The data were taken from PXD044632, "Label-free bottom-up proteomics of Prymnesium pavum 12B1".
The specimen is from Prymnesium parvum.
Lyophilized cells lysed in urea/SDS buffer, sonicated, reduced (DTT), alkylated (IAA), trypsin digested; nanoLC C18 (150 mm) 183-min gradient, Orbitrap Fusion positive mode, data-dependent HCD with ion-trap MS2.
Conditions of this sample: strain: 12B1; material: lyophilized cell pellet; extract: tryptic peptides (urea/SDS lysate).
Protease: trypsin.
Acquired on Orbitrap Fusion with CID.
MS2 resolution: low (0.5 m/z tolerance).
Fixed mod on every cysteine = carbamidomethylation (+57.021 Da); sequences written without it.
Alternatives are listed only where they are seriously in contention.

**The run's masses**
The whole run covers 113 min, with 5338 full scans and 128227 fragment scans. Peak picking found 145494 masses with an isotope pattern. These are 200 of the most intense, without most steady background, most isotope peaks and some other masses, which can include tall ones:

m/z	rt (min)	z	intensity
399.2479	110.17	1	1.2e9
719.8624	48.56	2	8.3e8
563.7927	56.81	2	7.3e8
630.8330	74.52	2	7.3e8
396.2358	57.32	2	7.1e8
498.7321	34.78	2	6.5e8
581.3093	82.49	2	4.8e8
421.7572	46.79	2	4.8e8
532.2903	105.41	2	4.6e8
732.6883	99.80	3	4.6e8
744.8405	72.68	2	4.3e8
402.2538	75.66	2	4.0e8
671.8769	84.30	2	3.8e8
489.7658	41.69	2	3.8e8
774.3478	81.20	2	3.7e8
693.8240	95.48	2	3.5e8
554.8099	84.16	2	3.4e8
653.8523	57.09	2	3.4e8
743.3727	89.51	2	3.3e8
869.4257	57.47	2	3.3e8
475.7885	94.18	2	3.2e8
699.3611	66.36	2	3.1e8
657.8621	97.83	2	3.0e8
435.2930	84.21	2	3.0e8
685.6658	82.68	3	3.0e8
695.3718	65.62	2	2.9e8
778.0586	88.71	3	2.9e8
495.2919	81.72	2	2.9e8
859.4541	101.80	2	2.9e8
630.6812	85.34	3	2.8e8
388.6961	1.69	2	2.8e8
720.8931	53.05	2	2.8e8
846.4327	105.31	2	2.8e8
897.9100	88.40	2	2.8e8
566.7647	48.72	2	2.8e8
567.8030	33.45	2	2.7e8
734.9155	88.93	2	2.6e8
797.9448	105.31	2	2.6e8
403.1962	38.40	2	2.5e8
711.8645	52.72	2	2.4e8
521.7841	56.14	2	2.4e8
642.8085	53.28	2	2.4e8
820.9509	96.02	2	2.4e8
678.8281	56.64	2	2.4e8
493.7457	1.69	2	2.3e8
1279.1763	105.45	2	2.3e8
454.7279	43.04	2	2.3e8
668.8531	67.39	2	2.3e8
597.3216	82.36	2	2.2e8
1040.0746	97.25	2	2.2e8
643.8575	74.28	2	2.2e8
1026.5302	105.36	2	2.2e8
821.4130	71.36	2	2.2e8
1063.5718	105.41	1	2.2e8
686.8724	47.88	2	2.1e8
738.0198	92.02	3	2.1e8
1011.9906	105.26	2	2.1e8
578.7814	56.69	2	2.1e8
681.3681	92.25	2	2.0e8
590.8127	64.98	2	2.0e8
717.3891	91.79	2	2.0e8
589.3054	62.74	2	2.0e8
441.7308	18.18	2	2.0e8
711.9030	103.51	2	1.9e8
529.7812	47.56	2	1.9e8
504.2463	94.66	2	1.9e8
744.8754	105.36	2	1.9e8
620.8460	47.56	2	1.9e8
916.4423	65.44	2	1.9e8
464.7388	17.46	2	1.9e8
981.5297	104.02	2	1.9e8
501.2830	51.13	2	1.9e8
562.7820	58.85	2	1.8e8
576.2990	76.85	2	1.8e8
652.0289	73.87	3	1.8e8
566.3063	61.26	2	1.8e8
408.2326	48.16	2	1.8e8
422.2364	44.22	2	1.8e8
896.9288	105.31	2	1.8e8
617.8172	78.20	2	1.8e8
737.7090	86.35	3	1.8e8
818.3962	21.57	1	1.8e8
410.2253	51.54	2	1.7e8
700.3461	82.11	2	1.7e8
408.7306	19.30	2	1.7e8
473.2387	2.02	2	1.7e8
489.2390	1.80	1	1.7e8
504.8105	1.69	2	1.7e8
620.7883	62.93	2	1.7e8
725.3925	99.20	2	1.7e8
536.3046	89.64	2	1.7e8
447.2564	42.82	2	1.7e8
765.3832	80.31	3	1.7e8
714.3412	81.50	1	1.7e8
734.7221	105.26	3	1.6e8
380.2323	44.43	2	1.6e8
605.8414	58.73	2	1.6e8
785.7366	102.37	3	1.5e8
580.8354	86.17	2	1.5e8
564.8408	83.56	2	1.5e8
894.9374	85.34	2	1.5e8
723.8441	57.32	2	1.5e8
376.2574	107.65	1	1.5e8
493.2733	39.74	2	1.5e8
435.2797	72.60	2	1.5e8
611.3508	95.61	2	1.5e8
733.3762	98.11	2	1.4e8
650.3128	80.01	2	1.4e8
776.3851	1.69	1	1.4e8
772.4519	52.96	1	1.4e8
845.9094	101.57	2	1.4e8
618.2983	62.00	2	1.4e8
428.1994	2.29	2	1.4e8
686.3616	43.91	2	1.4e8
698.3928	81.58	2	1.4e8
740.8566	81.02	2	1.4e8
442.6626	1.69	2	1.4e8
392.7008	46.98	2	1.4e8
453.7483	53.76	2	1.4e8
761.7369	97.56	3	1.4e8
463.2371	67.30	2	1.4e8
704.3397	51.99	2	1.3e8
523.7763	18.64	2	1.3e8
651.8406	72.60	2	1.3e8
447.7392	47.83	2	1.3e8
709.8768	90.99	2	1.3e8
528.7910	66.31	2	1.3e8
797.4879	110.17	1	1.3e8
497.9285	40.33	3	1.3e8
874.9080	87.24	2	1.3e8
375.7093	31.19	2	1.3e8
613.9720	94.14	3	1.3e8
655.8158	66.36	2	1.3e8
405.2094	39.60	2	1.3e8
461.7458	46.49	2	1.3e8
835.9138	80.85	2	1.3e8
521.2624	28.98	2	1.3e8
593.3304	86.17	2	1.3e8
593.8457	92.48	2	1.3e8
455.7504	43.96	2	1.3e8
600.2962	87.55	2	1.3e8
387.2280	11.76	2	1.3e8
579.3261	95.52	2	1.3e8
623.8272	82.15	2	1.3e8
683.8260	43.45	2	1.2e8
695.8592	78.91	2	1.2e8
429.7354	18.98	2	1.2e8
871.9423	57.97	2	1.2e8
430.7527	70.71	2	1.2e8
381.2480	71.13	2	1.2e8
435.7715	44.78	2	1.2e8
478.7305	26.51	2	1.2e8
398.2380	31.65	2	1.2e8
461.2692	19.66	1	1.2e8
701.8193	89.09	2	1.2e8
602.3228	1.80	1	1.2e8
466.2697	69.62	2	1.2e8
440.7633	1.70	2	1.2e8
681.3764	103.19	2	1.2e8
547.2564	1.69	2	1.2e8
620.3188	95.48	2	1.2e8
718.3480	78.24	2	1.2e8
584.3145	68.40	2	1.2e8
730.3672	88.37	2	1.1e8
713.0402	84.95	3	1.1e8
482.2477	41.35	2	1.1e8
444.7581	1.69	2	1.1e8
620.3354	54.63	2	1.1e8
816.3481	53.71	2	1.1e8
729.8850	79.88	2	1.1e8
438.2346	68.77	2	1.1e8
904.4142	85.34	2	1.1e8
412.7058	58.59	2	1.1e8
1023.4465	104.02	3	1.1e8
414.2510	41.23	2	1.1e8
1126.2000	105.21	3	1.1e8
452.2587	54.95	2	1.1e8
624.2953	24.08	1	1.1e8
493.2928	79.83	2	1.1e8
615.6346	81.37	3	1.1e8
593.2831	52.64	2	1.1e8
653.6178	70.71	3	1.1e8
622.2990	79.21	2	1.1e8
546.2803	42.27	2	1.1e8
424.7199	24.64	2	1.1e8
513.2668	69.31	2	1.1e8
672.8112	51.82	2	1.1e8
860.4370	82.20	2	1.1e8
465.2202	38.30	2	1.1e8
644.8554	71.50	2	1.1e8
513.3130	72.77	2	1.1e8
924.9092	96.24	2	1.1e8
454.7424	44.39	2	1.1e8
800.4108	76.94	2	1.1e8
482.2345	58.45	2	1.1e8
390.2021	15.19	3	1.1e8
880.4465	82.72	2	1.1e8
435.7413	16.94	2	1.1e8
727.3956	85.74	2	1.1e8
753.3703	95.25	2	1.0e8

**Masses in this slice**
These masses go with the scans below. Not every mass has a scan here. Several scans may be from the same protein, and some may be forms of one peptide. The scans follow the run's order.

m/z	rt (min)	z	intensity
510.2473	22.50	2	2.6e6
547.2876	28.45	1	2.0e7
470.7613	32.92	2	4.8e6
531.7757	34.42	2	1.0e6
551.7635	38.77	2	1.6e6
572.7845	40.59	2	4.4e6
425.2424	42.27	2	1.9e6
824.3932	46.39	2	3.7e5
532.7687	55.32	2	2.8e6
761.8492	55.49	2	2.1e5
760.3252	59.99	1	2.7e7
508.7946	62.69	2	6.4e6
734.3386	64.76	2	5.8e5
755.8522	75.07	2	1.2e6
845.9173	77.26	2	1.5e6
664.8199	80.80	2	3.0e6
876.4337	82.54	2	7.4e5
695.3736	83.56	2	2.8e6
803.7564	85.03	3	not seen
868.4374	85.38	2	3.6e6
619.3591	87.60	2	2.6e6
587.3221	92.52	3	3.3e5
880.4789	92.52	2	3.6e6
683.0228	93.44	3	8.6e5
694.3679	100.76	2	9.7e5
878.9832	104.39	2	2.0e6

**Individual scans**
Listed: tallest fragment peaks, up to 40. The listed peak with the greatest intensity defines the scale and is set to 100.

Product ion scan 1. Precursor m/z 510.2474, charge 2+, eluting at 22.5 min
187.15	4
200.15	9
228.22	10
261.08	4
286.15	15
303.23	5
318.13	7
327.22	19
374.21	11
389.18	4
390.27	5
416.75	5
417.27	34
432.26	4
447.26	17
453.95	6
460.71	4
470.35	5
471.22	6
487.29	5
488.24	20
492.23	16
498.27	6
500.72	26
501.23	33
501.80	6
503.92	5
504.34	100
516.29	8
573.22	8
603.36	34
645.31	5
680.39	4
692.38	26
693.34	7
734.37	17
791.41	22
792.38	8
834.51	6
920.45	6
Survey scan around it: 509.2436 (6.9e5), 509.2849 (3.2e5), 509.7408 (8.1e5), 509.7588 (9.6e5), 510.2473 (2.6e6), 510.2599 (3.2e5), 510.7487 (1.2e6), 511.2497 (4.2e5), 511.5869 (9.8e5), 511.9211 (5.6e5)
Putative peptide: VGEMVGGSQR (near certain)
Protein: asparagine--tRNA ligase (AB1Y20_001835, A0AB34KAM8)
Fragment matches: 303.23 y2 | 390.27 y3 | 447.26 y4 | 504.34 y5 | 603.36 y6 | 734.37 y7 | 432.26 y8(2+) | 920.45 y9 | 460.71 y9(2+) | 286.15 b3 | 417.27 b4 | 516.29 b5 | 573.22 b6 | 487.29 y5-NH3 | 498.27 b5-H2O | 389.18 a4 | 488.24 a5 | 501.23 prec-H2O(2+)

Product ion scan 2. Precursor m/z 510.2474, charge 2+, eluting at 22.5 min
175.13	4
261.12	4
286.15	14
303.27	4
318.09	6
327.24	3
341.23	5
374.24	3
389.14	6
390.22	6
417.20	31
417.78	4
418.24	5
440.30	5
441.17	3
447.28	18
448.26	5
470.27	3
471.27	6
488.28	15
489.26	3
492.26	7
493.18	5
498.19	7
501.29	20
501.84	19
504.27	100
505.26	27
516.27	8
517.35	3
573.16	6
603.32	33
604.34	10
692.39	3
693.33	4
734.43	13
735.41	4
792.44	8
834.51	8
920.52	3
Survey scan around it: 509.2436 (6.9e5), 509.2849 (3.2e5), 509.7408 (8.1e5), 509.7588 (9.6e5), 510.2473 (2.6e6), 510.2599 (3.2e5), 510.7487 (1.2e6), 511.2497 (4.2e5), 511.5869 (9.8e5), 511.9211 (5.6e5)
Same precursor as scan 1 and at about the same time. Recurring here: that scan's b6, y2, y3, y4, y5, y6, y7 and y9.
Putative peptide: VGEMVGGSQR (near certain)
Protein: asparagine--tRNA ligase (AB1Y20_001835, A0AB34KAM8)
Fragment matches: 175.13 y1 | 303.27 y2 | 390.22 y3 | 447.28 y4 | 504.27 y5 | 603.32 y6 | 734.43 y7 | 920.52 y9 | 286.15 b3 | 417.20 b4 | 516.27 b5 | 573.16 b6 | 498.19 b5-H2O | 389.14 a4 | 488.28 a5 | 501.29 prec-H2O(2+) | 448.26 y4+i | 505.26 y5+i | 517.35 b5+i | 604.34 y6+i | 735.41 y7+i

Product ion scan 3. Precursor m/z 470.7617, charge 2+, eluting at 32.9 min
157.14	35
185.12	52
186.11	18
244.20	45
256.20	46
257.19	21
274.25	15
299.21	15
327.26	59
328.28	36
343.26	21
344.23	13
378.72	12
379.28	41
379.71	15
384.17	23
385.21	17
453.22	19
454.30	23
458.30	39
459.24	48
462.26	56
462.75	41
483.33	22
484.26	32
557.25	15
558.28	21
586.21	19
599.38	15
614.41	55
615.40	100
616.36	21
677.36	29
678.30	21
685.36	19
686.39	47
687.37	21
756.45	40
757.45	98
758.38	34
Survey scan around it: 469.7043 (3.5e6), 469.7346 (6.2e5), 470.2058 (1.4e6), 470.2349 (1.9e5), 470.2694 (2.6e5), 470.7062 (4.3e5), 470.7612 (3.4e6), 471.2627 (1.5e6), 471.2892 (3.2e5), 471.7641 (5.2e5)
Putative peptide: AIAAGVDPAR (near certain)
Protein: Diaminopimelate decarboxylase (AB1Y20_009082, A0AB34K3T7)
Fragment matches: 343.26 y3 | 458.30 y4 | 557.25 y5 | 614.41 y6 | 685.36 y7 | 756.45 y8 | 378.72 y8(2+) | 185.12 b2 | 256.20 b3 | 327.26 b4 | 384.17 b5 | 483.33 b6 | 677.36 b8-H2O | 157.14 a2 | 299.21 a4

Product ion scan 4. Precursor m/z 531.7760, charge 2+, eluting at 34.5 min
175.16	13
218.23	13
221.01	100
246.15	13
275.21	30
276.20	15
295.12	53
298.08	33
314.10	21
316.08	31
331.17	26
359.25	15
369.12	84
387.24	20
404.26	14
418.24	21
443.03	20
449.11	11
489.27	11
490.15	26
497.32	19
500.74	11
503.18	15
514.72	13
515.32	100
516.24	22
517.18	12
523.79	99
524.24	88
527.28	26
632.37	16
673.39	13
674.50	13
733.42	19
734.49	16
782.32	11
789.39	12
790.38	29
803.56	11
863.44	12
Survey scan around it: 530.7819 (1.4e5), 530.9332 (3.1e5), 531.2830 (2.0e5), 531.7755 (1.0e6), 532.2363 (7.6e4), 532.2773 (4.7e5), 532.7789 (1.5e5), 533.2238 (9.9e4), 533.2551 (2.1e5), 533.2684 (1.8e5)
Putative peptide: MEELGLDKK (very likely)
Protein: asparagine--tRNA ligase (AB1Y20_001835, A0AB34KAM8)
Fragment matches: 275.21 y2 | 503.18 b4 or y4 | 673.39 y6 or b6

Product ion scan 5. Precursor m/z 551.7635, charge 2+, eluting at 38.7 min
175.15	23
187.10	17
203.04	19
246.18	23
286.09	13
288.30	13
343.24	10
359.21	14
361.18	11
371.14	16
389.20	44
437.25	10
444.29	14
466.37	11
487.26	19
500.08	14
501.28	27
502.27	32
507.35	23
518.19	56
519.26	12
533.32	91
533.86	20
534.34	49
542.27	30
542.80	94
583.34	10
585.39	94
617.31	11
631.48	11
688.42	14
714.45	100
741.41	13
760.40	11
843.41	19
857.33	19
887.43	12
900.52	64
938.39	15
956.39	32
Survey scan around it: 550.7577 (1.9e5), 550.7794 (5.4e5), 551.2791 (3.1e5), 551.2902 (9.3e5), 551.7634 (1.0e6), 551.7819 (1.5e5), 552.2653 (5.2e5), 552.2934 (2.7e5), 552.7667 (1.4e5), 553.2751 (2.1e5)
Putative peptide: DSGEEPEIVK (near certain)
Protein: EF-hand domain-containing protein (AB1Y20_007159, A0AB34ITZ8)
Fragment matches: 246.18 y2 | 359.21 y3 | 585.39 y5 | 714.45 y6 | 843.41 y7 | 900.52 y8 | 203.04 b2 | 389.20 b4 | 518.19 b5 | 857.33 b8 | 956.39 b9 | 371.14 b4-H2O | 500.08 b5-H2O | 938.39 b9-H2O | 175.15 a2 | 361.18 a4 | 542.80 prec-H2O(2+) | 519.26 b5+i

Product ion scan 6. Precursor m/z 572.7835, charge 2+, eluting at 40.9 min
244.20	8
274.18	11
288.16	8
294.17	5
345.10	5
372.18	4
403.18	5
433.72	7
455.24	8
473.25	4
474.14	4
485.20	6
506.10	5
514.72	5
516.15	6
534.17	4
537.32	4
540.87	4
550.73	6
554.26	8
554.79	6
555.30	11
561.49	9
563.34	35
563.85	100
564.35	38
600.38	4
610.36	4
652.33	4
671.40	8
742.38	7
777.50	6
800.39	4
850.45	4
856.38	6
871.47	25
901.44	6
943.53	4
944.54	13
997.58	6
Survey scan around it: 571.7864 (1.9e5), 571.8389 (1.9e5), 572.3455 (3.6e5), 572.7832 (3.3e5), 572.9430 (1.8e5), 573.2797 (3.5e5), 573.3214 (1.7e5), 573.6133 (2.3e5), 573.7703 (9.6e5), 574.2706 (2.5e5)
Putative peptide: ICEAADLQPK (near certain)
Protein: Diaminopimelate decarboxylase (AB1Y20_009082, A0AB34K3T7)
Fragment matches: 244.20 y2 | 372.18 y3 | 485.20 y4 | 600.38 y5 | 671.40 y6 | 742.38 y7 | 871.47 y8 | 274.18 b2 | 403.18 b3 | 901.44 b8 | 563.85 prec-H2O(2+)

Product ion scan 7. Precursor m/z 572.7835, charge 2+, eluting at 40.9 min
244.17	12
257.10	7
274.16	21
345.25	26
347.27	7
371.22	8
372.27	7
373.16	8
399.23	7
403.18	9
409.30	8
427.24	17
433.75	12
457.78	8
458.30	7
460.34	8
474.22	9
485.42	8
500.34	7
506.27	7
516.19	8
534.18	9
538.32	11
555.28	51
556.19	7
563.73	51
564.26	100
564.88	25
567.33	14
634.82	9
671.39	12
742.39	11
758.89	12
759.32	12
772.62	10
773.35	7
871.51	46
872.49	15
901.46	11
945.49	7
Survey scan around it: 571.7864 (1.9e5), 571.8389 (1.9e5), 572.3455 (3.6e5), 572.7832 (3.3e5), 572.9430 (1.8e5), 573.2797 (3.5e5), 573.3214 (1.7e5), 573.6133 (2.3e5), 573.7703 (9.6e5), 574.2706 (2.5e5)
Same precursor as scan 6 and at about the same time. Recurring here: scan 6's b3, b8, y2, y3, y4, y6, y7 and y8.
Putative peptide: ICEAADLQPK (near certain)
Protein: Diaminopimelate decarboxylase (AB1Y20_009082, A0AB34K3T7)
Fragment matches: 244.17 y2 | 372.27 y3 | 485.42 y4 | 671.39 y6 | 742.39 y7 | 871.51 y8 | 516.19 y9(2+) | 274.16 b2 | 403.18 b3 | 474.22 b4 | 773.35 b7 | 901.46 b8 | 427.24 y8-H2O(2+) | 257.10 b2-NH3 | 564.26 prec-H2O(2+) | 872.49 y8+i

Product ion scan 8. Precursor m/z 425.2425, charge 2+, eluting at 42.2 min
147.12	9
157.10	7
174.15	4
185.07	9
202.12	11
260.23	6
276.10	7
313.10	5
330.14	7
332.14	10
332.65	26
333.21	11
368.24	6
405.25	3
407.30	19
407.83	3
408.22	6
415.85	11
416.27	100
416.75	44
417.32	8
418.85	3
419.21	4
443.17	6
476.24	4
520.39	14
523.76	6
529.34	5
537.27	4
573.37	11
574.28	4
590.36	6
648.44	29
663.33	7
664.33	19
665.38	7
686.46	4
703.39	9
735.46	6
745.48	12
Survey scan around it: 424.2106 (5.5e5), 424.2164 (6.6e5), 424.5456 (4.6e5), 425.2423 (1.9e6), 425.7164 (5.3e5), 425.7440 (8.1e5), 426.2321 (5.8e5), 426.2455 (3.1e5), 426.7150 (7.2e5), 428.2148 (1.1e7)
Putative peptide: NSQIFIK (near certain)
Protein: Ubiquitin-like domain-containing protein (AB1Y20_004944, A0AB34J2R7)
Fragment matches: 147.12 y1 | 260.23 y2 | 407.30 y3 | 520.39 y4 | 648.44 y5 | 735.46 y6 | 368.24 y6(2+) | 202.12 b2 | 330.14 b3 | 443.17 b4 | 590.36 b5 | 703.39 b6 | 185.07 b2-NH3 | 313.10 b3-NH3 | 573.37 b5-NH3 | 686.46 b6-NH3 | 174.15 a2 | 416.27 prec-H2O(2+) | 574.28 b5-NH3+i

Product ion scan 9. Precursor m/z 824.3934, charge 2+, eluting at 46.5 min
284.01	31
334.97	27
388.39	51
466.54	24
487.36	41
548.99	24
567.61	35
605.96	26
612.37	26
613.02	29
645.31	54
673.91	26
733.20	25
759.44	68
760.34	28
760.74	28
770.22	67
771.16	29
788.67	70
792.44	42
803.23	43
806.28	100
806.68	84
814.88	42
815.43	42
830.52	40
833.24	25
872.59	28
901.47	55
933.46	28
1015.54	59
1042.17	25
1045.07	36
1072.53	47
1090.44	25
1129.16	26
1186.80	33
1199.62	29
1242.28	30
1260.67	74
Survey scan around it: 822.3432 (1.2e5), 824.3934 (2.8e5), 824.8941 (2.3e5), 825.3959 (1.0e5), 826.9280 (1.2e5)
Putative peptide: SLTCGGGNAANSAVAAAR (near certain)
Protein: Carbohydrate kinase PfkB domain-containing protein (AB1Y20_010671, A0AB34IQC9)
Fragment matches: 388.39 y4 | 487.36 y5 | 645.31 y7 | 759.44 y8 | 830.52 y9 | 901.47 y10 | 1015.54 y11 | 1072.53 y12 | 1186.80 y14 | 673.91 y15(2+) | 1090.44 b12 | 1260.67 b14 | 872.59 b10-NH3 | 815.43 prec-H2O(2+) | 760.34 y8+i

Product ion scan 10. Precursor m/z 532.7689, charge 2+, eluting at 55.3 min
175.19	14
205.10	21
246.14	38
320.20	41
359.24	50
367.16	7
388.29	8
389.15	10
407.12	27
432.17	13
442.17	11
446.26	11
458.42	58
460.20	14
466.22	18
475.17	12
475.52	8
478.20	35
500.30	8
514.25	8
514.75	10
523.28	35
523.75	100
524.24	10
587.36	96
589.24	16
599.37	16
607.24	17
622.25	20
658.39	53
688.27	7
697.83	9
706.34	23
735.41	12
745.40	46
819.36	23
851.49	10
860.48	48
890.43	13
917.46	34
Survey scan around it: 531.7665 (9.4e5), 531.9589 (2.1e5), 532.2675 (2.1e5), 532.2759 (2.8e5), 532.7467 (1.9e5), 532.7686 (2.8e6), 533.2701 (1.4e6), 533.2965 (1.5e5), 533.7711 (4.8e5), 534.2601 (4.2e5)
Putative peptide: FGDSAEVLAR (near certain)
Protein: EF-hand domain-containing protein (AB1Y20_007159, A0AB34ITZ8)
Fragment matches: 175.19 y1 | 246.14 y2 | 359.24 y3 | 458.42 y4 | 587.36 y5 | 658.39 y6 | 745.40 y7 | 860.48 y8 | 917.46 y9 | 205.10 b2 | 320.20 b3 | 407.12 b4 | 478.20 b5 | 607.24 b6 | 706.34 b7 | 819.36 b8 | 890.43 b9 | 389.15 b4-H2O | 460.20 b5-H2O | 589.24 b6-H2O | 688.27 b7-H2O | 523.75 prec-H2O(2+)

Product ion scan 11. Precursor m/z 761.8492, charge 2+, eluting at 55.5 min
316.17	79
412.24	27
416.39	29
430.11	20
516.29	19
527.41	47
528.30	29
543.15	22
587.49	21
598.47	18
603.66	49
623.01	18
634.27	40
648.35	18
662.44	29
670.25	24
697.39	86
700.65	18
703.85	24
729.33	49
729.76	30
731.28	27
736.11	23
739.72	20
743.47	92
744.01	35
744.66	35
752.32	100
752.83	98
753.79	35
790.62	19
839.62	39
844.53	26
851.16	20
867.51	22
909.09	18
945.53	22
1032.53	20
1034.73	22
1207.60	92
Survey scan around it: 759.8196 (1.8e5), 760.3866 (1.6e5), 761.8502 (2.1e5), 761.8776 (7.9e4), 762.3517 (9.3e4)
Putative peptide: IETSFTDGEARPAE (very likely)
Protein: EngB-type G domain-containing protein (AB1Y20_003872, A0AB34J897)
Fragment matches: 543.15 y5 | 729.33 y7 | 844.53 y8 | 945.53 y9 | 1207.60 b11 | 316.17 y3 or a3 | 752.83 prec-H2O(2+)

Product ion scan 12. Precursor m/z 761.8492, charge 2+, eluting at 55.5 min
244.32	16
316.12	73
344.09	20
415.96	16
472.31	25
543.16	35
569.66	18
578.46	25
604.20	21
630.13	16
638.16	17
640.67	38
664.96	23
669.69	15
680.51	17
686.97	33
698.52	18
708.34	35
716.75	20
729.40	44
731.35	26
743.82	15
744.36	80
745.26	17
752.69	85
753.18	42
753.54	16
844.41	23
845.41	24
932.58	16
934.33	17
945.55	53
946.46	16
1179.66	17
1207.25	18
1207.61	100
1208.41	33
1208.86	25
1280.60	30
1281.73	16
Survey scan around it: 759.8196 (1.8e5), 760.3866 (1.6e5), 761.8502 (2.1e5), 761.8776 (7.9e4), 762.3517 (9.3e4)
The same precursor as scan 11 and at about the same time. Shared peaks include scan 11's b11, y5, y7, y8 and y9.
Putative peptide: IETSFTDGEARPAE (near certain)
Protein: EngB-type G domain-containing protein (AB1Y20_003872, A0AB34J897)
Fragment matches: 472.31 y4 | 543.16 y5 | 729.40 y7 | 844.41 y8 | 945.55 y9 | 1179.66 y11 | 1280.60 y12 | 640.67 y12(2+) | 344.09 b3 | 578.46 b5 | 1207.61 b11 | 316.12 y3 or a3 | 752.69 prec-H2O(2+) | 946.46 y9+i | 1281.73 y12+i

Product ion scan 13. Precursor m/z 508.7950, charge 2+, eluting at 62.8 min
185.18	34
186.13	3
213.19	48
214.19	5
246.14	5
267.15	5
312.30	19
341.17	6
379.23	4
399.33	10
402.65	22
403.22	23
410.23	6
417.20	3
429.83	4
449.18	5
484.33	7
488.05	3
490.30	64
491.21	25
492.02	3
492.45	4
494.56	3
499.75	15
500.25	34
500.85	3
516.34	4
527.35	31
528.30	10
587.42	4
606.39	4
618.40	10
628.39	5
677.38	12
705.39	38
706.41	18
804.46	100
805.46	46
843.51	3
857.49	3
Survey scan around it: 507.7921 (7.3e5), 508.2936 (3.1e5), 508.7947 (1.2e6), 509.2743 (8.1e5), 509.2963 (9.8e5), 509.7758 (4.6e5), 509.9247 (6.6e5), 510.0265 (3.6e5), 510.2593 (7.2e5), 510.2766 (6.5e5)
Putative peptide: LVVSQPFAR (near certain)
Protein: asparagine--tRNA ligase (AB1Y20_001835, A0AB34KAM8)
Fragment matches: 246.14 y2 | 490.30 y4 | 618.40 y5 | 705.39 y6 | 804.46 y7 | 402.65 y7(2+) | 213.19 b2 | 312.30 b3 | 399.33 b4 | 527.35 b5 | 606.39 b6-H2O | 185.18 a2 | 500.25 prec-H2O(2+) | 491.21 y4+i | 528.30 b5+i | 706.41 y6+i | 805.46 y7+i

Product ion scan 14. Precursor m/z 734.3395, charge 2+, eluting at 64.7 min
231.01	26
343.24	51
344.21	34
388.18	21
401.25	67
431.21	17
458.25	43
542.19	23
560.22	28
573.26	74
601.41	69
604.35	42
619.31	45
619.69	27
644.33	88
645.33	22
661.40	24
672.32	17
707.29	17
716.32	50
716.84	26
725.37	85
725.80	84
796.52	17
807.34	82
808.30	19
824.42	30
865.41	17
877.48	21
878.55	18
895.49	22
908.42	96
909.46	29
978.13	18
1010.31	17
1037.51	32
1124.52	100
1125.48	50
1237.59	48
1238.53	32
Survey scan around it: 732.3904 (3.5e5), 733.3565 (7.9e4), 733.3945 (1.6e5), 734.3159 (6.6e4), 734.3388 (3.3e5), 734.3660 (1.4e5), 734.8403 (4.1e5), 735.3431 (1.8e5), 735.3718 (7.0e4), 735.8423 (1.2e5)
Putative peptide: MVLSETYADDPAR (near certain)
Protein: Uncharacterized protein (AB1Y20_012059, A0AB34IME0)
Fragment matches: 343.24 y3 | 458.25 y4 | 573.26 y5 | 644.33 y6 | 807.34 y7 | 908.42 y8 | 1037.51 y9 | 1124.52 y10 | 1237.59 y11 | 619.31 y11(2+) | 231.01 b2 | 431.21 b4 | 560.22 b5 | 661.40 b6 | 824.42 b7 | 895.49 b8 | 1010.31 b9 | 542.19 b5-H2O | 877.48 b8-H2O | 725.37 prec-H2O(2+) | 645.33 y6+i | 808.30 y7+i | 909.46 y8+i | 1238.53 y11+i

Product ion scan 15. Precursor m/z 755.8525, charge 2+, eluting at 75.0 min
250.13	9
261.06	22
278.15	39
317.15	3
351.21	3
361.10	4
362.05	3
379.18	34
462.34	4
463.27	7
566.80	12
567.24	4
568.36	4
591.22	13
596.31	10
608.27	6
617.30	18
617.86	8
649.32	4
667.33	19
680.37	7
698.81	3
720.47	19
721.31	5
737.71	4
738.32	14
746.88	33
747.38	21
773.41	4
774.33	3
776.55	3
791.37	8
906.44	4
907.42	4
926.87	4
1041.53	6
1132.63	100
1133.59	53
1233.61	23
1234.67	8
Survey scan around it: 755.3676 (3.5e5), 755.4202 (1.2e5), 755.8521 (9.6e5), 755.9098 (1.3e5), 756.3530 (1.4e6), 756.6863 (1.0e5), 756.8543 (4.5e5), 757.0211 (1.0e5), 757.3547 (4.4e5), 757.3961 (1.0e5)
Putative peptide: NYTPEGEPSLFEK (very likely)
Protein: asparagine--tRNA ligase (AB1Y20_001835, A0AB34KAM8)
Fragment matches: 720.47 y6 | 906.44 y8 | 1132.63 y10 | 566.80 y10(2+) | 1233.61 y11 | 617.30 y11(2+) | 698.81 y12(2+) | 278.15 b2 | 379.18 b3 | 791.37 b7 | 261.06 b2-NH3 | 361.10 b3-H2O | 773.41 b7-H2O | 250.13 a2 | 351.21 a3 | 746.88 prec-H2O(2+) | 721.31 y6+i | 1133.59 y10+i | 1234.67 y11+i

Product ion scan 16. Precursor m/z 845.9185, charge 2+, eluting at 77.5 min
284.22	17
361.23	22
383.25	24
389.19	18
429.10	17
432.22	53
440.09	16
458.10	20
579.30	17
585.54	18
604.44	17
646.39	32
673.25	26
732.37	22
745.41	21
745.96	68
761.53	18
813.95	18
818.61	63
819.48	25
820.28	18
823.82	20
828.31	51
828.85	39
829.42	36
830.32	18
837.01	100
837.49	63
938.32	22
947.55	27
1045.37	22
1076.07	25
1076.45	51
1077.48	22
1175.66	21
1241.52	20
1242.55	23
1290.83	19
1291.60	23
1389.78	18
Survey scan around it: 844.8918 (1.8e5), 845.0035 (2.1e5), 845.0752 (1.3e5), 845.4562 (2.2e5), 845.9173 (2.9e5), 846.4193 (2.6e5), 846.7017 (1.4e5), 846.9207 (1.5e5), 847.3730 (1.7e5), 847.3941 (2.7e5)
Putative peptide: TVTVDVEEGDTIADVK (near certain)
Protein: Ubiquitin-like domain-containing protein (AB1Y20_004944, A0AB34J2R7)
Fragment matches: 361.23 y3 | 432.22 y4 | 646.39 y6 | 761.53 y7 | 818.61 y8 | 947.55 y9 | 1076.45 y10 | 1175.66 y11 | 1290.83 y12 | 1389.78 y13 | 745.96 y14(2+) | 1045.37 b10 | 579.30 y11-H2O(2+) | 284.22 b3-H2O | 383.25 b4-H2O | 1241.52 b12-H2O | 837.01 prec-H2O(2+) | 819.48 y8+i | 1077.48 y10+i

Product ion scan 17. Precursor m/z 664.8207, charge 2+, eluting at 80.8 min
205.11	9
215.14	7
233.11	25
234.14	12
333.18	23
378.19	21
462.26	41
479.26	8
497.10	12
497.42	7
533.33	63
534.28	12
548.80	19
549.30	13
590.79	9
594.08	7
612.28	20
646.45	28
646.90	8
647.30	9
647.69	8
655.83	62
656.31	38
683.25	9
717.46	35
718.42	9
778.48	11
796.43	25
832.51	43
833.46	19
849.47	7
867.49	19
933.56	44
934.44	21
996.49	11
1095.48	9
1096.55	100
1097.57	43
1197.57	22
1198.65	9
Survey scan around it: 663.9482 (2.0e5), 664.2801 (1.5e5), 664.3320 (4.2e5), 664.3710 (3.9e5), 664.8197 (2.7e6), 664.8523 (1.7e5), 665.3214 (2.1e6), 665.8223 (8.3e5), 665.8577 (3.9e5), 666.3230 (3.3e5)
Putative peptide: MTYTDAIAEVSK (near certain)
Protein: asparagine--tRNA ligase (AB1Y20_001835, A0AB34KAM8)
Fragment matches: 234.14 y2 | 333.18 y3 | 462.26 y4 | 533.33 y5 | 646.45 y6 | 717.46 y7 | 832.51 y8 | 933.56 y9 | 1096.55 y10 | 548.80 y10(2+) | 1197.57 y11 | 233.11 b2 | 497.10 b4 | 612.28 b5 | 683.25 b6 | 796.43 b7 | 867.49 b8 | 996.49 b9 | 1095.48 b10 | 215.14 b2-H2O | 378.19 b3-H2O | 479.26 b4-H2O | 594.08 b5-H2O | 778.48 b7-H2O | 849.47 b8-H2O | 205.11 a2 | 655.83 prec-H2O(2+) | 534.28 y5+i | 718.42 y7+i | 833.46 y8+i | 934.44 y9+i | 1097.57 y10+i | 1198.65 y11+i

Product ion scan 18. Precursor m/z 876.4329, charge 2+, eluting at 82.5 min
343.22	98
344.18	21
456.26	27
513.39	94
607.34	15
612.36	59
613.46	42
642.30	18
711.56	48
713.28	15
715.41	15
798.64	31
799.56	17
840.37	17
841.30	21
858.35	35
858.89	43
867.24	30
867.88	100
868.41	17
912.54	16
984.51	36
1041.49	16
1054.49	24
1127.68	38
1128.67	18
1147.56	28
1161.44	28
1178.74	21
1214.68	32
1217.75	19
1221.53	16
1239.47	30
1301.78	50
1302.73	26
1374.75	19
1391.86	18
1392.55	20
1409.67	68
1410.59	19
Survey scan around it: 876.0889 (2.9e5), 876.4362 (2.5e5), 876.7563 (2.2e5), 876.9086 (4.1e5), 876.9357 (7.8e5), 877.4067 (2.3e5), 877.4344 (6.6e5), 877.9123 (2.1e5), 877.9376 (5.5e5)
Putative peptide: M(ox)SSESSTDLSVVGLPVK (near certain)
Protein: Diaminopimelate decarboxylase (AB1Y20_009082, A0AB34K3T7)
Fragment matches: 343.22 y3 | 456.26 y4 | 513.39 y5 | 612.36 y6 | 711.56 y7 | 798.64 y8 | 1127.68 y11 | 1214.68 y12 | 1301.78 y13 | 841.30 b8 | 1041.49 b10 | 1239.47 b12 | 1409.67 b14 | 1221.53 b12-H2O | 867.88 prec-H2O(2+) | 799.56 y8+i | 1128.67 y11+i | 1302.73 y13+i | 1410.59 b14+i

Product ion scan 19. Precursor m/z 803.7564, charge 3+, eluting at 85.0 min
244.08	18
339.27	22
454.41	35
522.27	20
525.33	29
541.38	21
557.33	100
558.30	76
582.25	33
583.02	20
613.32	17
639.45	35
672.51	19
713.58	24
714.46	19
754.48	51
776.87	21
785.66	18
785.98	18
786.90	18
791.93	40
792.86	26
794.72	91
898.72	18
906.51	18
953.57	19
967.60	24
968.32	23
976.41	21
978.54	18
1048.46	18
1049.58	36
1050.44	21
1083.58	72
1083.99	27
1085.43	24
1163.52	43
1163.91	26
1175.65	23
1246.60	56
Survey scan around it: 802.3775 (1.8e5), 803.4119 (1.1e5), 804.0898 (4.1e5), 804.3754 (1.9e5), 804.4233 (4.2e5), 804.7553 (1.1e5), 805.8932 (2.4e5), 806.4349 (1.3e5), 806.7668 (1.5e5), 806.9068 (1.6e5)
Putative peptide: KLDAISYDPTAAPLQADGGAPLPK (near certain)
Protein: Calcium-transporting ATPase (AB1Y20_008730, A0AB34IU29)
Fragment matches: 244.08 y2 | 454.41 y4 | 525.33 y5 | 639.45 y7 | 754.48 y8 | 953.57 y10 | 1163.52 y12 | 541.38 b5 | 906.51 b8 | 1175.65 b11 | 1246.60 b12 | 672.51 b13(2+) | 978.54 b20(2+) | 1083.58 b22(2+) | 1049.58 y11-NH3 | 339.27 b3-H2O or y3-H2O | 582.25 y6 or y12(2+) | 1050.44 y11-NH3+i

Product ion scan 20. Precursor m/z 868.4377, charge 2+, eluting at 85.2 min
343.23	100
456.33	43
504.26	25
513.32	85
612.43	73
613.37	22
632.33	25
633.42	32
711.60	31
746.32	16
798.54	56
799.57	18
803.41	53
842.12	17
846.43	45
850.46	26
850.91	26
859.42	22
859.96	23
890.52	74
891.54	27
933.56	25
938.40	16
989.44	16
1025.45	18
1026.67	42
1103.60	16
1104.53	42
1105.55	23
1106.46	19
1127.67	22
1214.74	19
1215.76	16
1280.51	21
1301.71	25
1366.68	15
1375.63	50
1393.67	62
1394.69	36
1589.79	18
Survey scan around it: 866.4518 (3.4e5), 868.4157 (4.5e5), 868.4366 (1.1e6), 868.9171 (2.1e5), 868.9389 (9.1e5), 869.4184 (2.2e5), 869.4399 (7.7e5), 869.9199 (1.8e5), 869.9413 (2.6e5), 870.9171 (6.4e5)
Against scan 18, this peptide measures about 15.99 Da lighter. Recurring here: that scan's y4, y5, y6, y7, y8, y11, y12 and y13. Moved by the same mass: scan 18's b10 to 1025.45, b14 to 1393.67.
Putative peptide: MSSESSTDLSVVGLPVK (near certain)
Protein: Diaminopimelate decarboxylase (AB1Y20_009082, A0AB34K3T7)
Fragment matches: 343.23 y3 | 456.33 y4 | 513.32 y5 | 612.43 y6 | 711.60 y7 | 798.54 y8 | 1026.67 y10 | 1127.67 y11 | 1214.74 y12 | 1301.71 y13 | 803.41 y16(2+) | 938.40 b9 | 1025.45 b10 | 1280.51 b13 | 1393.67 b14 | 1589.79 b16 | 504.26 b5-H2O | 1375.63 b14-H2O | 859.42 prec-H2O(2+) | 613.37 y6+i | 799.57 y8+i | 1215.76 y12+i | 1394.69 b14+i

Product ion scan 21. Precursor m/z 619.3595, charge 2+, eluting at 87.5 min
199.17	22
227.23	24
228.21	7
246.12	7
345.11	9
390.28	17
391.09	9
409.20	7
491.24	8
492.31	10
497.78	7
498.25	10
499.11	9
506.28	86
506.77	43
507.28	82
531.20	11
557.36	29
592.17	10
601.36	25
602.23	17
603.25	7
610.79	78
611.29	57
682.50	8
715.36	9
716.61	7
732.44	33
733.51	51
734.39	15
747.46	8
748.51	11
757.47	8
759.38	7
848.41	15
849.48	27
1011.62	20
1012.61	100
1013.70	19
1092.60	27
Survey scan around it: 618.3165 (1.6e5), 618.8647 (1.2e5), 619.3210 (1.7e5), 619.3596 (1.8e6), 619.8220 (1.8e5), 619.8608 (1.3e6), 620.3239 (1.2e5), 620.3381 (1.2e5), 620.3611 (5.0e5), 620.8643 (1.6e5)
Putative peptide: LLYTQLPYVK (near certain)
Protein: Rubisco accumulation factor 1 C-terminal domain-containing protein (AB1Y20_006090, A0AB34J3R0)
Fragment matches: 246.12 y2 | 409.20 y3 | 506.28 y4 | 747.46 y6 | 848.41 y7 | 1011.62 y8 | 506.77 y8(2+) | 227.23 b2 | 390.28 b3 | 491.24 b4 | 732.44 b6 | 601.36 b5-H2O | 715.36 b6-NH3 | 199.17 a2 | 610.79 prec-H2O(2+) | 611.29 prec-NH3(2+)

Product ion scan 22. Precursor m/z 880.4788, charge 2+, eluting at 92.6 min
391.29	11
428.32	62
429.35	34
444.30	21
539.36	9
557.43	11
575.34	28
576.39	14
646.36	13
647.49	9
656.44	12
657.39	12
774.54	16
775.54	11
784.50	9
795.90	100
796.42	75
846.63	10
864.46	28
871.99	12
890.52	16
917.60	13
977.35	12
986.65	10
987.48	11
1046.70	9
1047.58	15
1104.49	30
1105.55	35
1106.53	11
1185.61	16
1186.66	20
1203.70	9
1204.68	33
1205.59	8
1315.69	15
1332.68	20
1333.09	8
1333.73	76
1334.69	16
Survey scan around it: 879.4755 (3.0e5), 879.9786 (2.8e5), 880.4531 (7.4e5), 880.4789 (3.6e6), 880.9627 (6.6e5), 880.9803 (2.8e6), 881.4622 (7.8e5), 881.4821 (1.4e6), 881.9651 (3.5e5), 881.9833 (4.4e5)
Putative peptide: VSSLAVVGASDGAAFPLAK (very likely)
Protein: asparagine--tRNA ligase (AB1Y20_001835, A0AB34KAM8)
Fragment matches: 428.32 y4 | 575.34 y5 | 646.36 y6 | 774.54 y8 | 1047.58 y11 | 1104.49 y12 | 1203.70 y13 | 656.44 b7 | 784.50 b9 | 986.65 b11 | 1185.61 b14 | 1332.68 b15 | 1186.66 y13-NH3 | 539.36 b6-H2O | 557.43 b6 or y5-H2O

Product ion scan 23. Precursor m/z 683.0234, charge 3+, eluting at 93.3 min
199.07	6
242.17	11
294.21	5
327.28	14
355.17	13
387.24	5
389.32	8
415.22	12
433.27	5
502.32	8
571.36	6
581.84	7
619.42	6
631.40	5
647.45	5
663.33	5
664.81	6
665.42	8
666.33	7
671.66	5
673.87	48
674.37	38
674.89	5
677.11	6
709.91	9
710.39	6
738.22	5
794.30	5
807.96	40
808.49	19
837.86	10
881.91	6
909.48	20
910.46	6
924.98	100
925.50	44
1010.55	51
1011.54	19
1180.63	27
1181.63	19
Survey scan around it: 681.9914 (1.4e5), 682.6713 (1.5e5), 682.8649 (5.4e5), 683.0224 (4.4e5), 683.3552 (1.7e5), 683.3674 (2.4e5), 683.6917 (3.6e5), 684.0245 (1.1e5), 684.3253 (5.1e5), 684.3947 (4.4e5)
Putative peptide: no peptide assigned

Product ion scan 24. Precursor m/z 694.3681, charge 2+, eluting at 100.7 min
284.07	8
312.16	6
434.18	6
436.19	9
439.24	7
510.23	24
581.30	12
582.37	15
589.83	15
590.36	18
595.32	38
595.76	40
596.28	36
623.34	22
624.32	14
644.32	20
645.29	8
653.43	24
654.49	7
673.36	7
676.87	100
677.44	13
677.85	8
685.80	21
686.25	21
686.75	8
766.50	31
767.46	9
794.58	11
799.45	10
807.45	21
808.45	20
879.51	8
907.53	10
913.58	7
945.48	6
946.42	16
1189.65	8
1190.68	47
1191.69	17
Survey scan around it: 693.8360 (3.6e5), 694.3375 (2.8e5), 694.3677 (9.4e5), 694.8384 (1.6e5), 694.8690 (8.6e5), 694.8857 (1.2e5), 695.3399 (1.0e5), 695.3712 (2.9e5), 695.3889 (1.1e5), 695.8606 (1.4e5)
Putative peptide: TPPWVIVGEYAR (very likely)
Protein: Uncharacterized protein (AB1Y20_012059, A0AB34IME0)
Fragment matches: 595.32 y5 | 807.45 y7 | 1189.65 y10 | 595.76 y10(2+) | 644.32 y11(2+) | 581.30 b5 | 686.25 prec-NH3(2+)

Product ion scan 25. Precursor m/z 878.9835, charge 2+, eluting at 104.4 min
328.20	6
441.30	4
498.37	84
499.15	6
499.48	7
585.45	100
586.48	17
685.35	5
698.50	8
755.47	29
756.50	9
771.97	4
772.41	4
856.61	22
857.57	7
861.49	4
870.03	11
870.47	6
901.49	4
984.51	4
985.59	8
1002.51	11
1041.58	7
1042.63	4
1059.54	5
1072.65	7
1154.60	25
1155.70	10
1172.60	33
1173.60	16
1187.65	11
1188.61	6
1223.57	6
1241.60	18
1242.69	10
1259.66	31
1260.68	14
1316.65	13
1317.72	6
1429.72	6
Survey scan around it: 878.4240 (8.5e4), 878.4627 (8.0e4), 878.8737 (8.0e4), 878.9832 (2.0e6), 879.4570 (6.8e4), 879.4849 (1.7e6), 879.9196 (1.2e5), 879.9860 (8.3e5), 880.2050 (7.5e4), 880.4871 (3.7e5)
Putative peptide: TILIEDSETGLSPLLR (near certain)
Protein: EF-hand domain-containing protein (AB1Y20_007159, A0AB34ITZ8)
Fragment matches: 498.37 y4 | 585.45 y5 | 698.50 y6 | 755.47 y7 | 856.61 y8 | 985.59 y9 | 1072.65 y10 | 1187.65 y11 | 1316.65 y12 | 1429.72 y13 | 771.97 y14(2+) | 328.20 b3 | 441.30 b4 | 685.35 b6 | 772.41 b7 | 901.49 b8 | 1002.51 b9 | 1059.54 b10 | 1172.60 b11 | 1259.66 b12 | 984.51 b9-H2O | 1041.58 b10-H2O | 1154.60 b11-H2O | 1241.60 b12-H2O | 870.03 prec-H2O(2+) | 586.48 y5+i | 756.50 y7+i | 857.57 y8+i | 1042.63 b10-H2O+i | 1155.70 b11-H2O+i | 1173.60 b11+i | 1188.61 y11+i | 1242.69 b12-H2O+i | 1260.68 b12+i | 1317.72 y12+i

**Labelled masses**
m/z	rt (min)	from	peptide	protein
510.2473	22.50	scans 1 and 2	VGEMVGGSQR	asparagine--tRNA ligase (A0AB34KAM8)
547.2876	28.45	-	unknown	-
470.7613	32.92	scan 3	AIAAGVDPAR	Diaminopimelate decarboxylase (A0AB34K3T7)
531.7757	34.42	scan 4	MEELGLDKK	asparagine--tRNA ligase (A0AB34KAM8)
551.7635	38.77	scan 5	DSGEEPEIVK	EF-hand domain-containing protein (A0AB34ITZ8)
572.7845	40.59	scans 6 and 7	ICEAADLQPK	Diaminopimelate decarboxylase (A0AB34K3T7)
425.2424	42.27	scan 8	NSQIFIK	Ubiquitin-like domain-containing protein (A0AB34J2R7)
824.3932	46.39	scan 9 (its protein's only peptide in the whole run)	SLTCGGGNAANSAVAAAR	Carbohydrate kinase PfkB domain-containing protein (A0AB34IQC9) (rests on one peptide)
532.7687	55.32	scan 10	FGDSAEVLAR	EF-hand domain-containing protein (A0AB34ITZ8)
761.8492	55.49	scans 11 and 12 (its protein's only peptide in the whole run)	IETSFTDGEARPAE	EngB-type G domain-containing protein (A0AB34J897) (rests on one peptide)
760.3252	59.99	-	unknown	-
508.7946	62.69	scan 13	LVVSQPFAR	asparagine--tRNA ligase (A0AB34KAM8)
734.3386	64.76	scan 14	MVLSETYADDPAR	Uncharacterized protein (A0AB34IME0)
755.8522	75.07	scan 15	NYTPEGEPSLFEK	asparagine--tRNA ligase (A0AB34KAM8)
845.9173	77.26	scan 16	TVTVDVEEGDTIADVK	Ubiquitin-like domain-containing protein (A0AB34J2R7)
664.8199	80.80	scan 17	MTYTDAIAEVSK	asparagine--tRNA ligase (A0AB34KAM8)
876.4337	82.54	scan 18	M(ox)SSESSTDLSVVGLPVK	Diaminopimelate decarboxylase (A0AB34K3T7)
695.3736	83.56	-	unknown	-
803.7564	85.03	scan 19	KLDAISYDPTAAPLQADGGAPLPK	Calcium-transporting ATPase (A0AB34IU29)
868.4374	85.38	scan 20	MSSESSTDLSVVGLPVK	Diaminopimelate decarboxylase (A0AB34K3T7)
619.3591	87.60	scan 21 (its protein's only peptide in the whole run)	LLYTQLPYVK	Rubisco accumulation factor 1 C-terminal domain-containing protein (A0AB34J3R0) (rests on one peptide)
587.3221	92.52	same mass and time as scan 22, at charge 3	VSSLAVVGASDGAAFPLAK	asparagine--tRNA ligase (A0AB34KAM8)
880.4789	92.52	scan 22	VSSLAVVGASDGAAFPLAK	asparagine--tRNA ligase (A0AB34KAM8)
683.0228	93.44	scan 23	unknown	-
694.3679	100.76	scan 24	TPPWVIVGEYAR	Uncharacterized protein (A0AB34IME0)
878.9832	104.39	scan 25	TILIEDSETGLSPLLR	EF-hand domain-containing protein (A0AB34ITZ8)

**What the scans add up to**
- Scans 1, 2, 4, 13, 15, 17 and 22: 6 peptides of asparagine--tRNA ligase (AB1Y20_001835, A0AB34KAM8). These scans cover residues 261-279, 456-468, 471-491, 561-570 and 581-589 of its 640 residues.
- Scans 3, 6, 7, 18 and 20: 3 peptides of Diaminopimelate decarboxylase (AB1Y20_009082, A0AB34K3T7). These scans cover residues 125-134, 217-226 and 272-288 of its 467 residues.
- Scans 5, 10 and 25: 3 peptides of EF-hand domain-containing protein (AB1Y20_007159, A0AB34ITZ8). These scans cover residues 189-204, 208-217 and 322-331 of its 370 residues.
- Scans 8 and 16: 2 peptides of Ubiquitin-like domain-containing protein (AB1Y20_004944, A0AB34J2R7). These scans cover residues 53-59 and 65-80 of its 148 residues.
- Scans 14 and 24: 2 peptides of Uncharacterized protein (AB1Y20_012059, A0AB34IME0). These scans cover residues 74-86 and 127-138 of its 283 residues.